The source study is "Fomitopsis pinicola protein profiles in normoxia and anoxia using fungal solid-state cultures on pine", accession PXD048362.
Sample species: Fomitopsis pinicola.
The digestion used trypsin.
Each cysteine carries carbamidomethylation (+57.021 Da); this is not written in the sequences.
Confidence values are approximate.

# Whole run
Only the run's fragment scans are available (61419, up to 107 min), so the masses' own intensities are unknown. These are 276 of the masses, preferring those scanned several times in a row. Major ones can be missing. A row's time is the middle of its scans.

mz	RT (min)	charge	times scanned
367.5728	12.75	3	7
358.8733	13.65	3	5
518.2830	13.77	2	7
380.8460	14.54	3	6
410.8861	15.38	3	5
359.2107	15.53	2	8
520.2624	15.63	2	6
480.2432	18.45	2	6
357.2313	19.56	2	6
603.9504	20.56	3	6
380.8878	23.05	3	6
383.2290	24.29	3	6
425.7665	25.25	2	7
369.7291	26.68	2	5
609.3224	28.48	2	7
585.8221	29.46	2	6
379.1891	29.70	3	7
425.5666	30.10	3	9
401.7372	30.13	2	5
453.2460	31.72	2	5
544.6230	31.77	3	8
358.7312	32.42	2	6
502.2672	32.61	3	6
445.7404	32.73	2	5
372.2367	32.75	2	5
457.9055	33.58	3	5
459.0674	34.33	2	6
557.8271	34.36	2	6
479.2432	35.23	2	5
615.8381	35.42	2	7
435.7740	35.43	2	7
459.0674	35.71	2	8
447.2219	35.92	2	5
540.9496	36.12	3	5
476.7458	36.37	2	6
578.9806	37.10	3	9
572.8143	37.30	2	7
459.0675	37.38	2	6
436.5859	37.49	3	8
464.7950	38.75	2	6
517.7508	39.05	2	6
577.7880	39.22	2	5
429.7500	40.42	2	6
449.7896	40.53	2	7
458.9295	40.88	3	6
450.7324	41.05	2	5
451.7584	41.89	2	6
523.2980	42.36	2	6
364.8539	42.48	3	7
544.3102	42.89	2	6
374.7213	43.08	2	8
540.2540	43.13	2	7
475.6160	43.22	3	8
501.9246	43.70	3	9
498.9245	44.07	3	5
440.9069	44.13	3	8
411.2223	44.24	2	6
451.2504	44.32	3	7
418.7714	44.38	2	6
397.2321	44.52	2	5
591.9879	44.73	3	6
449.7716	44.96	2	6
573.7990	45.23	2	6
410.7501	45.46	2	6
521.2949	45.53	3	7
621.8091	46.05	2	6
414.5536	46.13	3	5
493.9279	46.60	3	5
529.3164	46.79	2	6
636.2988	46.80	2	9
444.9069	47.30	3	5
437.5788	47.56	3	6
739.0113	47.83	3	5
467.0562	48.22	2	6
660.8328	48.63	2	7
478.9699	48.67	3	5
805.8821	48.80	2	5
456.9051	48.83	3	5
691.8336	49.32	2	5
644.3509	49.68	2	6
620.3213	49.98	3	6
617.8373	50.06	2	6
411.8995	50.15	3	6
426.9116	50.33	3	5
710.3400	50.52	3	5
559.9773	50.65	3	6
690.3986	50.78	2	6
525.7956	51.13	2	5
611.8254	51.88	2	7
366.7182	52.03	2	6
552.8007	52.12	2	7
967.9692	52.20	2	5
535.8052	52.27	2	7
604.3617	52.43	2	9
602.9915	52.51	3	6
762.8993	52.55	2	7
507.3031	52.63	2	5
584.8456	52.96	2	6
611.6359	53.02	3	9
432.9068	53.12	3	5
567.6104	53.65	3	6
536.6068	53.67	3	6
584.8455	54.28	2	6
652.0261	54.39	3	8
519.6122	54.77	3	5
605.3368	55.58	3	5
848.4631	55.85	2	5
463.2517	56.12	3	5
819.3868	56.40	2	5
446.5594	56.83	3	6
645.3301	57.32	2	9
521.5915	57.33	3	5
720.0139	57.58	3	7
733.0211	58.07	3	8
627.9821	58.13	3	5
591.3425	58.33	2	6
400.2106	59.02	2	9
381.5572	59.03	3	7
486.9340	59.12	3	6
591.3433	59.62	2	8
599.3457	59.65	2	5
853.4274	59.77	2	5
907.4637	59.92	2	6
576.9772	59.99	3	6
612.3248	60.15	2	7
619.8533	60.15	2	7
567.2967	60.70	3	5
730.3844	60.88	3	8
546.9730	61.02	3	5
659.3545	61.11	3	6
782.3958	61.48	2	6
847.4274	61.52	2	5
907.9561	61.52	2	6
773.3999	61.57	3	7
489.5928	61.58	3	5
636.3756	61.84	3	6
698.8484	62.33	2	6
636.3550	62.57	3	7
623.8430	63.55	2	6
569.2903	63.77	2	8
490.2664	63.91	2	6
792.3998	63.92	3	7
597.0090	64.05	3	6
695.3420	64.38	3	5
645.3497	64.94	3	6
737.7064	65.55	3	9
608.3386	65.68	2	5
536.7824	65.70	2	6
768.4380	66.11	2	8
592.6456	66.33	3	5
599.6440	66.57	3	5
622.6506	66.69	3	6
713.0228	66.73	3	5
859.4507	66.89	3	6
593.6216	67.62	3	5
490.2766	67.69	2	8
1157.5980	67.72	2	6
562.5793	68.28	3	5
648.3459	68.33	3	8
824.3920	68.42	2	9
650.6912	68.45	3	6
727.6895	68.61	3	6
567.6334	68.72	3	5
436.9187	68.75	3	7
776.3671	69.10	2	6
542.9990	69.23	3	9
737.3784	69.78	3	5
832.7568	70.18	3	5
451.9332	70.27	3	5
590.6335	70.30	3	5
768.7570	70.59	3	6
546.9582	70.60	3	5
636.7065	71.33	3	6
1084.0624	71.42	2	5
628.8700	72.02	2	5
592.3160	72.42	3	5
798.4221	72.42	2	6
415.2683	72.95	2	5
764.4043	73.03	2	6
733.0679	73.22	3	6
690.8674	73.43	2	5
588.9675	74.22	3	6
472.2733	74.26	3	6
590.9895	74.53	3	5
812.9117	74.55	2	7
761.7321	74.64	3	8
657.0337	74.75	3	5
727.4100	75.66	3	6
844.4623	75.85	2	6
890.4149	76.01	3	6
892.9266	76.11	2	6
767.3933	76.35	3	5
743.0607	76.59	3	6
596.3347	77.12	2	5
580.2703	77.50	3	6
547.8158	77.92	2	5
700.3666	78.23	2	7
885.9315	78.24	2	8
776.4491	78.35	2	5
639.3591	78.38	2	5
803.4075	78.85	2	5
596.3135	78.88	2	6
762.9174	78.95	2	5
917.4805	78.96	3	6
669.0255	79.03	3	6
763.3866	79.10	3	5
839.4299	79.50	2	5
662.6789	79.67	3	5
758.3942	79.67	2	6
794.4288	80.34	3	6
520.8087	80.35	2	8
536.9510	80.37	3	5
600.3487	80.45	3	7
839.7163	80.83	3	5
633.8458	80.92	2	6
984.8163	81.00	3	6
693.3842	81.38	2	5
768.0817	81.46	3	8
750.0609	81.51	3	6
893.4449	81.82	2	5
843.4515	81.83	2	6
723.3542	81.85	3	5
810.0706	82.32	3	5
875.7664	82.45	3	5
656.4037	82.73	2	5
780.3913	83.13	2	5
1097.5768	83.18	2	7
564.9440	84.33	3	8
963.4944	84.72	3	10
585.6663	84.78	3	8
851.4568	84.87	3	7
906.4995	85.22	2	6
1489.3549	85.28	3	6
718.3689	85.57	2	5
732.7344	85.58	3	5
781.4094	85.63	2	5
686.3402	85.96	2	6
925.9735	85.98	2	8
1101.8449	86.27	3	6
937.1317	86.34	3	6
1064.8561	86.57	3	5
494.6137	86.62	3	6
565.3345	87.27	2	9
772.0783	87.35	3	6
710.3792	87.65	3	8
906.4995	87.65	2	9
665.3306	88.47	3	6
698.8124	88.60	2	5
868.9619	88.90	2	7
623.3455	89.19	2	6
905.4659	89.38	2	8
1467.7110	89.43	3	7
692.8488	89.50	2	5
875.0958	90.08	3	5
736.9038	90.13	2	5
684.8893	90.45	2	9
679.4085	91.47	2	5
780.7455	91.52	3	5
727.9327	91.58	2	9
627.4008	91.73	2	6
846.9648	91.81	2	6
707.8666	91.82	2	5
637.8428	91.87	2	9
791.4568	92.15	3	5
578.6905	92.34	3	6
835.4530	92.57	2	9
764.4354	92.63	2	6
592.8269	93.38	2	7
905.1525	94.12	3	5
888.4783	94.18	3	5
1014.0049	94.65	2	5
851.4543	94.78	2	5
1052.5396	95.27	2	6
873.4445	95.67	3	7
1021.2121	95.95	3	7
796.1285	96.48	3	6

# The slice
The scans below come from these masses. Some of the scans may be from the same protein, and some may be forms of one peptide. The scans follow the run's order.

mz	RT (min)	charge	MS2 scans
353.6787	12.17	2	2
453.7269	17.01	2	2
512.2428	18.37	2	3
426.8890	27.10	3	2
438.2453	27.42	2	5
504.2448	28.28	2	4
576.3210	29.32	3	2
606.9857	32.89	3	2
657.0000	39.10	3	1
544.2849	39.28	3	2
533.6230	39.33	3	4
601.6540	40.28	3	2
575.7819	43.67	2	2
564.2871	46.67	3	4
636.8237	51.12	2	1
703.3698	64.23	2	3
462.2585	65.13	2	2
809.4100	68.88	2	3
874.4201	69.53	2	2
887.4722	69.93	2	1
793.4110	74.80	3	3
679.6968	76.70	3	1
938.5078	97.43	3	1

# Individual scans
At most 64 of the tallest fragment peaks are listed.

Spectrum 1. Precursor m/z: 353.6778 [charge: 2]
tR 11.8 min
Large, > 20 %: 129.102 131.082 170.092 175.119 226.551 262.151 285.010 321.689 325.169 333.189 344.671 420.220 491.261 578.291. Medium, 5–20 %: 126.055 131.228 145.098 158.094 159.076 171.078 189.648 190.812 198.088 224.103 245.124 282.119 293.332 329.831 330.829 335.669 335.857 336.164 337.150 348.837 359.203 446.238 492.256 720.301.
First choice: none found

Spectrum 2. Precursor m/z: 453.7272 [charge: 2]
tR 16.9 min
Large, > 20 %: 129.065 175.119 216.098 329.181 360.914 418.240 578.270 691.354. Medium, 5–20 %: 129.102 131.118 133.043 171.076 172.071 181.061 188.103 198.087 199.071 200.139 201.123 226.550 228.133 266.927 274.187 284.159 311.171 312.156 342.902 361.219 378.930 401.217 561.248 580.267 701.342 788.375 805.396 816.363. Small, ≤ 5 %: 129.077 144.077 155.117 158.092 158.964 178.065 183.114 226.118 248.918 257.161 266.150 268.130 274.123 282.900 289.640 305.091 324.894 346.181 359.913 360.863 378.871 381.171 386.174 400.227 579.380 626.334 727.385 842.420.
First choice: TNLCGSVR [very strong]
Protein: S-(hydroxymethyl)glutathione dehydrogenase (FOMPIDRAFT_1022702, S8EE42, Fomitopsis schrenkii)
Interpreted peaks:
- y5+, 578.270
- b2+, 216.098
- y6+, 691.354
- y4+, 418.240
- y1+, 175.119
- b3+, 329.181
- b2-NH3+, 199.071
- immonium C(cam), 133.043
- a2+, 188.103
- y7-NH3+, 788.375
- y7+, 805.396
- internal NL-CO, 200.139
- y3+, 361.219
- y5-NH3+, 561.248
- b2-H2O+, 198.087
- y2+, 274.187
- b3-H2O+, 311.171
- internal NL, 228.133
- b3-NH3+, 312.156
- y4-NH3+, 401.217
- internal CGS, 305.091
- y2-NH3+, 257.161
- internal LC, 274.123
- y1-NH3+, 158.092
- y4-H2O+, 400.227
- y5++, 289.640
- y6++, 346.181

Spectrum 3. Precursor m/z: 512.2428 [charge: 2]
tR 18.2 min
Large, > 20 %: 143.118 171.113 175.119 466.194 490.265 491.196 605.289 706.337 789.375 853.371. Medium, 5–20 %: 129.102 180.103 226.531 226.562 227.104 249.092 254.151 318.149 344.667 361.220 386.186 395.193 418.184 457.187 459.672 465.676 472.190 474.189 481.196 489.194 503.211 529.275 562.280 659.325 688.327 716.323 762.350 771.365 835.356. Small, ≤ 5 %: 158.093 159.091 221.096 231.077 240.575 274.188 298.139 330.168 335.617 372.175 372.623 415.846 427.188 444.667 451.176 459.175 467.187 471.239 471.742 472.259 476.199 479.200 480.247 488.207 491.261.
First choice: GLM(ox)TDESVR [very strong]
Protein: S-(hydroxymethyl)glutathione dehydrogenase (FOMPIDRAFT_1022702, S8EE42, Fomitopsis schrenkii)
Interpreted peaks:
- a2+, 143.118
- y6+, 706.337
- y7-CH4SO+, 789.375
- y5+, 605.289
- y4+, 490.265
- b2+, 171.113
- y1+, 175.119
- y7+, 853.371
- y3+, 361.220
- y7-H2O++, 418.184
- y7-H2O+, 835.356
- b3+, 318.149
- y6-H2O+, 688.327
- y7-CH4SO++, 395.193
- y6-H2O++, 344.667
- b3-CH4SO+, 254.151
- internal M(ox)T, 249.092
- y1-NH3+, 158.093
- internal M(ox)T-CO, 221.096
- y2+, 274.188
- parent-CH4SO++, 480.247
- y7++, 427.188

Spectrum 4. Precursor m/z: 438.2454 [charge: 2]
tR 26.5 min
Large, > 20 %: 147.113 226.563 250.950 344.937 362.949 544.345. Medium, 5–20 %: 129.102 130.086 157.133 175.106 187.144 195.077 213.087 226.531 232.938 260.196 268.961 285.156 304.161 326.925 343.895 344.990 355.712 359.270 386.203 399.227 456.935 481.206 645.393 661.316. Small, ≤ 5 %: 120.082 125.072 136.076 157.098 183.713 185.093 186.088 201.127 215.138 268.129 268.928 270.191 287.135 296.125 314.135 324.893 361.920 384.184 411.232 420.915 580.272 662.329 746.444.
First choice: (ac)-STTGQVIK [very strong]
Protein: S-(hydroxymethyl)glutathione dehydrogenase (FOMPIDRAFT_1022702, S8EE42, Fomitopsis schrenkii)
Interpreted peaks:
- y1+, 147.113
- y5+, 544.345
- y1-NH3+, 130.086
- y1-H2O+, 129.102
- b2-H2O+, 213.087
- y2+, 260.196
- y6+, 645.393
- internal GQV, 285.156
- y3+, 359.270
- internal TGQV, 386.203
- b3-H2O+, 314.135
- internal TGQ, 287.135
- y7+, 746.444

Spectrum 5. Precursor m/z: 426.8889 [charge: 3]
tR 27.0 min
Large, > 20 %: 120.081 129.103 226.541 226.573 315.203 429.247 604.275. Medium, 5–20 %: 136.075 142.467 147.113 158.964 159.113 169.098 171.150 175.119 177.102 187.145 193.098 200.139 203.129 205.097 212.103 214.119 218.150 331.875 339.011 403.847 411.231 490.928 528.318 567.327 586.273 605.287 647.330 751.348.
First choice: KMGATDFVNPAK [very strong]
Protein: S-(hydroxymethyl)glutathione dehydrogenase (FOMPIDRAFT_1022702, S8EE42, Fomitopsis schrenkii)
Interpreted peaks:
- immonium F, 120.081
- y3+, 315.203
- y1-H2O+, 129.103
- y4+, 429.247
- b6+, 604.275
- y1+, 147.113
- b7+, 751.348
- y5+, 528.318
- y2+, 218.150
- y2-H2O+, 200.139
- b6-H2O+, 586.273

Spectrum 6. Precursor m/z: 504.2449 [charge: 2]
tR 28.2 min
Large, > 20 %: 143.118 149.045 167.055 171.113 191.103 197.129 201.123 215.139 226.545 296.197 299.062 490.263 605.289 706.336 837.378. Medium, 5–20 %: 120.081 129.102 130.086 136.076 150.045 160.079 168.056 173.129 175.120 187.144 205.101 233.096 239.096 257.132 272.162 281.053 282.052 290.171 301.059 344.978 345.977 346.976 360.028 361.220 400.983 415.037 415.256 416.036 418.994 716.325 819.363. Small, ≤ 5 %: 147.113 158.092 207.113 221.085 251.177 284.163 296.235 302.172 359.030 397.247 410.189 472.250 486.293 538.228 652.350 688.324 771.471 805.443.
Relative to scan 3, this peptide measures about 16.00 Da lighter. Recurring here: that scan's b2+, y1+, y3+, y4+, y5+ and y6+. Moved by the same mass: that scan's y7+ to 837.378.
First choice: GLMTDESVR [very strong]
Protein: S-(hydroxymethyl)glutathione dehydrogenase (FOMPIDRAFT_1022702, S8EE42, Fomitopsis schrenkii)
Interpreted peaks:
- a2+, 143.118
- y6+, 706.336
- y7+, 837.378
- y5+, 605.289
- y4+, 490.263
- b2+, 171.113
- y1+, 175.120
- y3+, 361.220
- y7-H2O+, 819.363
- internal MT-CO, 205.101
- internal MT, 233.096
- y6-H2O+, 688.324
- y4-H2O+, 472.250
- y7-H2O++, 410.189
- y1-NH3+, 158.092

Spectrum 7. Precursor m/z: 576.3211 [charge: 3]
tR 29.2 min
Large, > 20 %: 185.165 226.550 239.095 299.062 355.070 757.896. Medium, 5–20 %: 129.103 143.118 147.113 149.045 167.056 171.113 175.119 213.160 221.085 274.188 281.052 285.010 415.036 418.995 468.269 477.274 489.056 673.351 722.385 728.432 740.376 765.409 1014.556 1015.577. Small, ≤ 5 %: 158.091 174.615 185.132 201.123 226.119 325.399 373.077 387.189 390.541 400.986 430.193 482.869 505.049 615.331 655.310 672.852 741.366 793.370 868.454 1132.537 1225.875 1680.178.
First choice: VIAVDTNPGKEAWAKK [strong]
Protein: S-(hydroxymethyl)glutathione dehydrogenase (FOMPIDRAFT_1022702, S8EE42, Fomitopsis schrenkii)
Interpreted peaks:
- a2+, 185.165
- y14++, 757.896
- y1-H2O+, 129.103
- y9+, 1014.556
- b2+, 213.160
- y13++, 722.385
- y1+, 147.113
- y11++, 615.331
- internal AVDT, 387.189
- y12++, 672.852
- internal VDTN, 430.193

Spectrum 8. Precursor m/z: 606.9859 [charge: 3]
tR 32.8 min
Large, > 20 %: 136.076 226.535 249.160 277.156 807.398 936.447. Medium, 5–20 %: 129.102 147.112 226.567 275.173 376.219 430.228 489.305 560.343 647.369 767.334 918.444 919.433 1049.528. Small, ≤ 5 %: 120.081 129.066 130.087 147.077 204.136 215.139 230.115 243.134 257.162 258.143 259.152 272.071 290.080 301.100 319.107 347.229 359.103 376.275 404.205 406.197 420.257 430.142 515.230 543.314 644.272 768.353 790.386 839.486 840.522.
First choice: KM(ox)GATDFVNPAKLPEGK [strong]
Protein: S-(hydroxymethyl)glutathione dehydrogenase (FOMPIDRAFT_1022702, S8EE42, Fomitopsis schrenkii)
Interpreted peaks:
- y1-H2O+, 129.102
- y1+, 147.112
- y4+, 430.228
- b7+, 767.334
- immonium F, 120.081
- y8++, 420.257
- y1-NH3+, 130.087
- y2+, 204.136
- y5+, 543.314
- y8+, 839.486
Probable second peptide in the scan: YLECSALTQK, charge 2, m/z 606.80; its peaks: y2+ 275.173, b2+ 277.156, y3+ 376.219, b3+ 406.197, y4+ 489.305, y6+ 647.369, y7+ 807.398, y8+ 936.447, y9+ 1049.528

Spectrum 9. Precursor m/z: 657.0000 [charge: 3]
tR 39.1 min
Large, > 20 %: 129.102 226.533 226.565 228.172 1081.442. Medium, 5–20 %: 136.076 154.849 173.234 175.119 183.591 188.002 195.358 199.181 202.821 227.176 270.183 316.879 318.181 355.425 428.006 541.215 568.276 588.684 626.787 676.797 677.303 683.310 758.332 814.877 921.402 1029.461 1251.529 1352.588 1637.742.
First choice: VKILYTGICHTDEYTR [very strong]
Protein: S-(hydroxymethyl)glutathione dehydrogenase (FOMPIDRAFT_1022702, S8EE42, Fomitopsis schrenkii)
Interpreted peaks:
- y8+, 1081.442
- b2+, 228.172
- immonium Y, 136.076
- y12++, 758.332
- y7+, 921.402
- y13++, 814.877
- y10+, 1251.529
- y11++, 676.797
- y1+, 175.119
- y11+, 1352.588
- y5+, 683.310
- y4+, 568.276
- y8++, 541.215

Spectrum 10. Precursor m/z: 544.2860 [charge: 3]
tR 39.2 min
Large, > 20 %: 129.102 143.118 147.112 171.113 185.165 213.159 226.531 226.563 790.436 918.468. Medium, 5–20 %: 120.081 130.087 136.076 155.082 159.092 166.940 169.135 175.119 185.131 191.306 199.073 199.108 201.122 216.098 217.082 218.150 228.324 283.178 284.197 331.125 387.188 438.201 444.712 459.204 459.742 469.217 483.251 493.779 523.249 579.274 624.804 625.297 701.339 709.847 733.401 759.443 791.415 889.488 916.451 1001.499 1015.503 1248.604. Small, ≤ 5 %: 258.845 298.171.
First choice: VIAVDTNPGKEAW(diox)AK [very weak]
Protein: S-(hydroxymethyl)glutathione dehydrogenase (FOMPIDRAFT_1022702, S8EE42, Fomitopsis schrenkii), if the peptide is right
Interpreted peaks:
- a2+, 185.165
- y8+, 918.468
- b2+, 213.159
- y1-H2O+, 129.102
- y1+, 147.112
- y2+, 218.150
- immonium W, 159.092
- y1-NH3+, 130.087
- internal PGK, 283.178
- y13++, 709.847
- y13-NH3++, 701.339
- y8++, 459.742
- y11+, 1248.604
- y2-NH3+, 201.122
- internal AVDT, 387.188
- y11++, 624.804
- y9-NH3+, 1015.503
- b3+, 284.197
- internal DTN, 331.125

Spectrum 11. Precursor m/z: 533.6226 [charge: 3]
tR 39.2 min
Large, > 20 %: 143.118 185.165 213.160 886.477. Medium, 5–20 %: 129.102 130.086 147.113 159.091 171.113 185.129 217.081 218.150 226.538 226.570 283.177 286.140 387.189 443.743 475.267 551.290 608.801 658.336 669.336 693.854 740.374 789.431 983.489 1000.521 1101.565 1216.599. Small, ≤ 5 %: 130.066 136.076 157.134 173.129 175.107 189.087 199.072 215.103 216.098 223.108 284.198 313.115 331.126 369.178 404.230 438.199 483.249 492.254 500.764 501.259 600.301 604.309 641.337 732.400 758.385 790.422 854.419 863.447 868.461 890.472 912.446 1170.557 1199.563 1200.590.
Compared with scan 7, the neutral mass is about 128.10 Da lighter. Recurring here: that scan's b2+ and y1+. Shifted by that mass, divided by the ion's charge: scan 7's y9+ to 886.477 (y8+ here), y11++ to 551.290 (y10++ here), y12++ to 608.801 (y11++ here), y13++ to 658.336 (y12++ here), y14++ to 693.854 (y13++ here).
First choice: VIAVDTNPGKEAWAK [very strong]
Protein: S-(hydroxymethyl)glutathione dehydrogenase (FOMPIDRAFT_1022702, S8EE42, Fomitopsis schrenkii)
Interpreted peaks:
- a2+, 185.165
- y8+, 886.477
- internal AV-CO, 143.118
- b2+, 213.160
- internal AV, 171.113
- y13++, 693.854
- y2+, 218.150
- internal PGKEAW, 669.336
- y8++, 443.743
- y1+, 147.113
- y11+, 1216.599
- internal AVD, 286.140
- y1-H2O+, 129.102
- y11++, 608.801
- y1-NH3+, 130.086
- y12++, 658.336
- y9+, 1000.521
- internal IA, 185.129
- internal PGK, 283.177
- internal DT, 217.081
- immonium W, 159.091
- y9-NH3+, 983.489
- internal AVDT, 387.189
- y7+, 789.431
- y10++, 551.290
- y4+, 475.267
- y10+, 1101.565
- y11-NH3+, 1199.563
- y5+, 604.309
- b3+, 284.198
- y3+, 404.230
- internal VD, 215.103
- internal IA-CO, 157.134
- internal DTN, 331.126
- internal TN, 216.098
- internal DT-H2O, 199.072
- y9++, 500.764
- internal DT-CO, 189.087
- y8-H2O+, 868.461
- internal DTN-H2O, 313.115
- y9-NH3++, 492.254
- y6+, 732.400

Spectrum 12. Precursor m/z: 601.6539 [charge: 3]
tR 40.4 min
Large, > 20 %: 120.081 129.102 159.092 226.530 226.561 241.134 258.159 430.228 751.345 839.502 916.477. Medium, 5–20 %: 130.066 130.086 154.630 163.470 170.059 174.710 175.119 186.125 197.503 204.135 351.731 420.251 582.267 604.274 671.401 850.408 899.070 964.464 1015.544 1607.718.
Relative to scan 8, the neutral mass is about 16.00 Da lighter. Recurring here: scan 8's y2+, y4+, y8+ and y8++. Shifted by that mass: that scan's b7+ to 751.345.
First choice: KMGATDFVNPAKLPEGK [strong]
Protein: S-(hydroxymethyl)glutathione dehydrogenase (FOMPIDRAFT_1022702, S8EE42, Fomitopsis schrenkii)
Interpreted peaks:
- y1-H2O+, 129.102
- immonium F, 120.081
- y4+, 430.228
- b7+, 751.345
- y8+, 839.502
- y1-NH3+, 130.086
- y2+, 204.135
- y8++, 420.251
- b8+, 850.408
- b6+, 604.274
- y2-H2O+, 186.125
- y6+, 671.401
- b9+, 964.464

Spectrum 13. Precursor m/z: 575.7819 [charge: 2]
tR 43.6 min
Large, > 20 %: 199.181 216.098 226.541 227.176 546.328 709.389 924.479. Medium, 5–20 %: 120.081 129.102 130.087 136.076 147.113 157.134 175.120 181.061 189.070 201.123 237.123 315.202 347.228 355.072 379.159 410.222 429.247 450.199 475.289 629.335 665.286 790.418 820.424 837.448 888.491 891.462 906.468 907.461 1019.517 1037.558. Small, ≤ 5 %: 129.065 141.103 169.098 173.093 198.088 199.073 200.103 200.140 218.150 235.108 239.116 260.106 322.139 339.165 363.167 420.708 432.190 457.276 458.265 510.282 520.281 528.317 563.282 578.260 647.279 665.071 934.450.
Relative to scan 5, the neutral mass is about 128.10 Da lighter. Recurring here: that scan's y1+, y2+, y3+, y4+ and y5+.
First choice: MGATDFVNPAK [very strong]
Protein: S-(hydroxymethyl)glutathione dehydrogenase (FOMPIDRAFT_1022702, S8EE42, Fomitopsis schrenkii)
Interpreted peaks:
- y1+, 147.113
- b2+, 189.070
- y3+, 315.202
- y1-H2O+, 129.102
- y10+, 1019.517
- y4+, 429.247
- immonium F, 120.081
- y2-NH3+, 201.123
- y1-NH3+, 130.087
- y8+, 891.462
- y7+, 790.418
- y2-H2O+, 200.140
- b3+, 260.106
- y2+, 218.150
- y5+, 528.317
Probable second peptide in the scan: LLSQYAQSLK, charge 2, m/z 575.83; its peaks: b2+ 227.176, y3+ 347.228, y4+ 475.289, y5+ 546.328, y6+ 709.389, y7+ 837.448, y8+ 924.479, y9+ 1037.558

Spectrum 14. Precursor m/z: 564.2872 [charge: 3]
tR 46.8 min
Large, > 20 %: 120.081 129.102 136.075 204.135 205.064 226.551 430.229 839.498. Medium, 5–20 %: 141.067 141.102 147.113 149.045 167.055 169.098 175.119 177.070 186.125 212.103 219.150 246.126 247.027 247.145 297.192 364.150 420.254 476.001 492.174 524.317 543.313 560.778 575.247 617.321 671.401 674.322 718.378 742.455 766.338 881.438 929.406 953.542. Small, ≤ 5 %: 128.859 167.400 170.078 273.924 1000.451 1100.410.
Compared with scan 8, the neutral mass is about 128.10 Da lighter. Shared peaks include that scan's y1+, y2+, y4+, y5+, y8+ and y8++.
First choice: M(ox)GATDFVNPAKLPEGK [very strong]
Protein: S-(hydroxymethyl)glutathione dehydrogenase (FOMPIDRAFT_1022702, S8EE42, Fomitopsis schrenkii)
Interpreted peaks:
- immonium F, 120.081
- y8+, 839.498
- y4+, 430.229
- y1-H2O+, 129.102
- y2+, 204.135
- b2+, 205.064
- y5+, 543.313
- y8++, 420.254
- y9+, 953.542
- b6-CH4SO+, 575.247
- y6+, 671.401
- y7+, 742.455
- b3-CH4SO+, 212.103
- y1+, 147.113
- internal TDF, 364.150
- b5+, 492.174
- y2-H2O+, 186.125
- a2+, 177.070
- b2-CH4SO+, 141.067
- internal PAK, 297.192

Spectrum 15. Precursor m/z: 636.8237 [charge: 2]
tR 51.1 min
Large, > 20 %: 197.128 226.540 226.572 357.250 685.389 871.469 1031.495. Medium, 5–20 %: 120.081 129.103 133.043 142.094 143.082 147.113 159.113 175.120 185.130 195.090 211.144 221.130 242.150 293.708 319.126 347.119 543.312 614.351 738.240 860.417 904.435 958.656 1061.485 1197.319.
First choice: AAVCWAAGEPLK [very strong]
Protein: S-(hydroxymethyl)glutathione dehydrogenase (FOMPIDRAFT_1022702, S8EE42, Fomitopsis schrenkii)
Interpreted peaks:
- y3+, 357.250
- y8+, 871.469
- y9+, 1031.495
- y7+, 685.389
- y6+, 614.351
- y1+, 147.113
- y5+, 543.312
- b2+, 143.082
- b3+, 242.150
- immonium C(cam), 133.043
- y1-H2O+, 129.103

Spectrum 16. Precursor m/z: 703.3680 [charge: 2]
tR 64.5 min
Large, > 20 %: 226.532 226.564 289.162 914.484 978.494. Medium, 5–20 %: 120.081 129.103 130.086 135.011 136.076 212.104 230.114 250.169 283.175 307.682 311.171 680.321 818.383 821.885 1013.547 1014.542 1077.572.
First choice: GATVVANIWAM(ox)TR [strong]
Protein: Cytochrome P450 (FOMPIDRAFT_1050052, S8E4B0, Fomitopsis schrenkii)
Interpreted peaks:
- y8-CH4SO+, 914.484
- y8+, 978.494
- b3+, 230.114
- b4-H2O+, 311.171
- y9-CH4SO+, 1013.547
- b3-H2O+, 212.104
- y5+, 680.321
- y9+, 1077.572

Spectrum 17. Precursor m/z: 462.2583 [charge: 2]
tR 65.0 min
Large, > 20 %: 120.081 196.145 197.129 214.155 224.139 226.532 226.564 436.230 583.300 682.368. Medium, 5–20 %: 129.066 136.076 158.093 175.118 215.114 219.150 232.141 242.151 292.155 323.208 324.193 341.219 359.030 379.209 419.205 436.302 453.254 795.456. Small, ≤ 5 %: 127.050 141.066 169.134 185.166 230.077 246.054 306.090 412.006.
First choice: QLVFGFGR [very strong]
Protein: Cytochrome P450 (FOMPIDRAFT_1050052, S8E4B0, Fomitopsis schrenkii)
Interpreted peaks:
- y5+, 583.300
- y6+, 682.368
- y4+, 436.230
- immonium F, 120.081
- a2+, 214.155
- b2-H2O+, 224.139
- parent-H2O++, 453.254
- b2+, 242.151
- y1+, 175.118
- b3-H2O+, 323.208
- y2+, 232.141
- y7+, 795.456
- y3+, 379.209
- y2-NH3+, 215.114
- y1-NH3+, 158.093
- b3+, 341.219
- y4-NH3+, 419.205
- b3-NH3+, 324.193
- y5++, 292.155

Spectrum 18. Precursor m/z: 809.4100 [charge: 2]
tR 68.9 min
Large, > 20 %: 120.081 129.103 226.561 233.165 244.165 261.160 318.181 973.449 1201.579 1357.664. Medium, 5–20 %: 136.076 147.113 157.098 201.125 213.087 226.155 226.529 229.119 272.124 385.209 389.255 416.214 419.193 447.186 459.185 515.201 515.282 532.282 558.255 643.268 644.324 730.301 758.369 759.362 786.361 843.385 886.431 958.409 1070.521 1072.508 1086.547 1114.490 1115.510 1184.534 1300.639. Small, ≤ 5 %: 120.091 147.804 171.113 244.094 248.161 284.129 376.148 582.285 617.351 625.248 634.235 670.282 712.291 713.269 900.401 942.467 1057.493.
First choice: FLGVDLSQNEVGDPK [very strong]
Protein: Cytochrome P450 (FOMPIDRAFT_1050052, S8E4B0, Fomitopsis schrenkii)
Interpreted peaks:
- a2+, 233.165
- y2+, 244.165
- immonium F, 120.081
- b3+, 318.181
- b2+, 261.160
- y11+, 1201.579
- y9+, 973.449
- y13+, 1357.664
- y1-H2O+, 129.103
- internal GVD, 272.124
- y7+, 758.369
- y10+, 1086.547
- y5+, 515.282
- y8+, 886.431
- y4+, 416.214
- y2-H2O+, 226.155
- internal LGVD, 385.209
- y1+, 147.113
- b5+, 532.282
- internal GV, 157.098
- internal DL, 229.119
- internal DP, 213.087
- y6+, 644.324
- internal SQNE, 459.185
- internal LS, 201.125
- y12+, 1300.639
- y11-NH3+, 1184.534
- internal NE, 244.094
- internal LG, 171.113

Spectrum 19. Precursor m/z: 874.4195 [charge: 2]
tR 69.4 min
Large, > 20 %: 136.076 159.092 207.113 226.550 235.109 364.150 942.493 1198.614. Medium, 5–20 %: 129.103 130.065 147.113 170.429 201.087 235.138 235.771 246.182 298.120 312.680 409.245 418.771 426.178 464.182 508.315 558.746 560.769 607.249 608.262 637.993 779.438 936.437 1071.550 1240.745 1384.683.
First choice: YAEWGAQYGDVVYVK [very strong]
Protein: Cytochrome P450 (FOMPIDRAFT_1050052, S8E4B0, Fomitopsis schrenkii)
Interpreted peaks:
- b2+, 235.109
- b3+, 364.150
- y11+, 1198.614
- immonium Y, 136.076
- immonium W, 159.092
- y8+, 942.493
- a2+, 207.113
- y3+, 409.245
- y1+, 147.113
- y7+, 779.438
- y4+, 508.315
- y2+, 246.182
- internal AE, 201.087
- y12+, 1384.683
- b5+, 607.249
- y1-H2O+, 129.103

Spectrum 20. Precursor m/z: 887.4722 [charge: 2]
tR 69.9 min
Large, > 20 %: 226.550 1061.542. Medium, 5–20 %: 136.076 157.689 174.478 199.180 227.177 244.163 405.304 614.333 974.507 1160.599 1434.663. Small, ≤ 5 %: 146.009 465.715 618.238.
First choice: LLLNCVSGPQTTAMLR [strong]
Protein: enoyl-[acyl-carrier-protein] reductase (DAEQUDRAFT_732520, A0A165LJW2, Daedalea quercina)
Interpreted peaks:
- y10+, 1061.542
- y9+, 974.507
- y11+, 1160.599
- y13+, 1434.663
- b2+, 227.177
- a2+, 199.180
- b5+, 614.333

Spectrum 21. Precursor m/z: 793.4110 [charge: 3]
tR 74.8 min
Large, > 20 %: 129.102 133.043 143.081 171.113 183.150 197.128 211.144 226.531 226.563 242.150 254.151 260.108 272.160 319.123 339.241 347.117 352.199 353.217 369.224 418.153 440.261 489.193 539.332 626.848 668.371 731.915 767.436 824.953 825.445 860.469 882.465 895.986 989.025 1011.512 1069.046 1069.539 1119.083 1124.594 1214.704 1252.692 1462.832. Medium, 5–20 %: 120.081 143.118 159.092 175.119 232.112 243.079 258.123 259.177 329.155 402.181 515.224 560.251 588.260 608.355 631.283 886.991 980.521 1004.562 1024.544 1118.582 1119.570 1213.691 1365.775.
Compared with scan 15, the neutral mass is about 1105.58 Da heavier. Shared peaks include that scan's b2+ and b3+. Shifted by that mass: scan 15's y1+ to 1252.692 (y11+ here), y3+ to 1462.832 (y13+ here).
First choice: AAVCWAAGEPLKLEDVEVAPPR [very strong]
Protein: S-(hydroxymethyl)glutathione dehydrogenase (FOMPIDRAFT_1022702, S8EE42, Fomitopsis schrenkii)
Interpreted peaks:
- y17++, 895.986
- y3+, 369.224
- y10+, 1124.594
- y9+, 1011.512
- y18++, 989.025
- y16++, 860.469
- y19++ isotope, 1069.539
- y4+, 440.261
- y13+, 1462.832
- y6+, 668.371
- b2+, 143.081
- y13++, 731.915
- y7+, 767.436
- b3+, 242.150
- y8+, 882.465
- immonium C(cam), 133.043
- y19++, 1069.046
- y5+, 539.332
- internal CWA, 418.153
- internal PLK, 339.241
- internal CW-CO, 319.123
- y11+, 1252.692
- y11++, 626.848
- internal CW, 347.117
- internal PL-CO, 183.150
- internal VC, 260.108
- internal PL, 211.144
- y15++, 824.953
- internal CWAA, 489.193
- y20++ isotope, 1119.083
- internal AV, 171.113
- y3-NH3+, 352.199
- y1+, 175.119
- immonium W, 159.092
- internal AV-CO, 143.118
- y18-NH3++, 980.521
- b4+, 402.181
- y20++, 1118.582
- b5+, 588.260
- y17-H2O++, 886.991
- y12+, 1365.775
- internal VC-CO, 232.112
- internal WA, 258.123

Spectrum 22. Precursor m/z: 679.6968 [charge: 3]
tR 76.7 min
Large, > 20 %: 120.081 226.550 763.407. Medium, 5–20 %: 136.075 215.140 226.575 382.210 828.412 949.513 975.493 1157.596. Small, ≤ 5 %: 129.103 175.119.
First choice: SDATRPVTFISVPSFVSAR [strong]
Protein: trans-L-3-hydroxyproline dehydratase (FOMPIDRAFT_1163564, S8E3X0, Fomitopsis schrenkii)
Interpreted peaks:
- y7+, 763.407
- immonium F, 120.081
- b9+, 975.493
- y7++, 382.210
- b11-H2O+, 1157.596
- y9+, 949.513
- y1+, 175.119

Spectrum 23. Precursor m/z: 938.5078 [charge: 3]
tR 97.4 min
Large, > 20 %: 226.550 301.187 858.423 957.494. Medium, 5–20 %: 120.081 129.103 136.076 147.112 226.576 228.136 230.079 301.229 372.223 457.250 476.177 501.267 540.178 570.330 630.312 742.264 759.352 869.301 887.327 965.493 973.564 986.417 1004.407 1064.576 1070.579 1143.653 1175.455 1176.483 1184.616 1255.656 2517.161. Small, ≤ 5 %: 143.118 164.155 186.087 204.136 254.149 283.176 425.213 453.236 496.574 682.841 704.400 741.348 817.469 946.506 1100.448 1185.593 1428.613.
First choice: QPGIPNSTVAVFGCGAIGLGVIATSAQVK via the M+1 peak [strong]
Protein: S-(hydroxymethyl)glutathione dehydrogenase (FOMPIDRAFT_1022702, S8EE42, Fomitopsis schrenkii)
Interpreted peaks:
- b11+, 1064.576
- y1-H2O+, 129.103
- y10+, 973.564
- y12+, 1143.653
- y1+, 147.112
- immonium F, 120.081
- b10+, 965.493
- y7+, 704.400
- y8+, 817.469

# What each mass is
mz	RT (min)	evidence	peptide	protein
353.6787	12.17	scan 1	no label	-
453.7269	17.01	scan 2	TNLCGSVR	S-(hydroxymethyl)glutathione dehydrogenase (S8EE42)
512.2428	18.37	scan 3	GLM(ox)TDESVR	S-(hydroxymethyl)glutathione dehydrogenase (S8EE42)
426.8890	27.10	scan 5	KMGATDFVNPAK	S-(hydroxymethyl)glutathione dehydrogenase (S8EE42)
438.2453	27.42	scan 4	(ac)-STTGQVIK	S-(hydroxymethyl)glutathione dehydrogenase (S8EE42)
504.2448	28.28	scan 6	GLMTDESVR	S-(hydroxymethyl)glutathione dehydrogenase (S8EE42)
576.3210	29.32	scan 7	VIAVDTNPGKEAWAKK	S-(hydroxymethyl)glutathione dehydrogenase (S8EE42)
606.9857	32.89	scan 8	KM(ox)GATDFVNPAKLPEGK	S-(hydroxymethyl)glutathione dehydrogenase (S8EE42)
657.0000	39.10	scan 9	VKILYTGICHTDEYTR	S-(hydroxymethyl)glutathione dehydrogenase (S8EE42)
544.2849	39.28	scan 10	VIAVDTNPGKEAW(diox)AK (only a guess)	S-(hydroxymethyl)glutathione dehydrogenase (S8EE42), if the peptide is right
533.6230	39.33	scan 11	VIAVDTNPGKEAWAK	S-(hydroxymethyl)glutathione dehydrogenase (S8EE42)
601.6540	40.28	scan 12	KMGATDFVNPAKLPEGK	S-(hydroxymethyl)glutathione dehydrogenase (S8EE42)
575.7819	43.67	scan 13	MGATDFVNPAK	S-(hydroxymethyl)glutathione dehydrogenase (S8EE42)
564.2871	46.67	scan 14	M(ox)GATDFVNPAKLPEGK	S-(hydroxymethyl)glutathione dehydrogenase (S8EE42)
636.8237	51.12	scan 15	AAVCWAAGEPLK	S-(hydroxymethyl)glutathione dehydrogenase (S8EE42)
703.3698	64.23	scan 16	GATVVANIWAM(ox)TR	Cytochrome P450 (S8E4B0)
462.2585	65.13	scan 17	QLVFGFGR	Cytochrome P450 (S8E4B0)
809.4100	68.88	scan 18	FLGVDLSQNEVGDPK	Cytochrome P450 (S8E4B0)
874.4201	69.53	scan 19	YAEWGAQYGDVVYVK	Cytochrome P450 (S8E4B0)
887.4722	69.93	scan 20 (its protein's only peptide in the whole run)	LLLNCVSGPQTTAMLR	enoyl-[acyl-carrier-protein] reductase (A0A165LJW2) (rests on one peptide)
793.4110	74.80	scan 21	AAVCWAAGEPLKLEDVEVAPPR	S-(hydroxymethyl)glutathione dehydrogenase (S8EE42)
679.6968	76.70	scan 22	SDATRPVTFISVPSFVSAR	trans-L-3-hydroxyproline dehydratase (S8E3X0)
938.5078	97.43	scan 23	QPGIPNSTVAVFGCGAIGLGVIATSAQVK via the M+1 peak	S-(hydroxymethyl)glutathione dehydrogenase (S8EE42)

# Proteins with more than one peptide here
- Scans 2, 3, 4, 5, 6, 7, 8, 9, 11, 12, 13, 14, 15, 21 and 23: 13 peptides of S-(hydroxymethyl)glutathione dehydrogenase (FOMPIDRAFT_1022702, S8EE42, Fomitopsis schrenkii). These scans cover residues 2-9, 12-33, 39-54, 110-117, 123-131, 188-216 and 220-251 of its 378 residues. Scan 10 may belong here too.
- Scans 16, 17, 18 and 19: 4 peptides of Cytochrome P450 (FOMPIDRAFT_1050052, S8E4B0, Fomitopsis schrenkii). These scans cover residues 63-77, 395-407 and 423-445 of its 521 residues.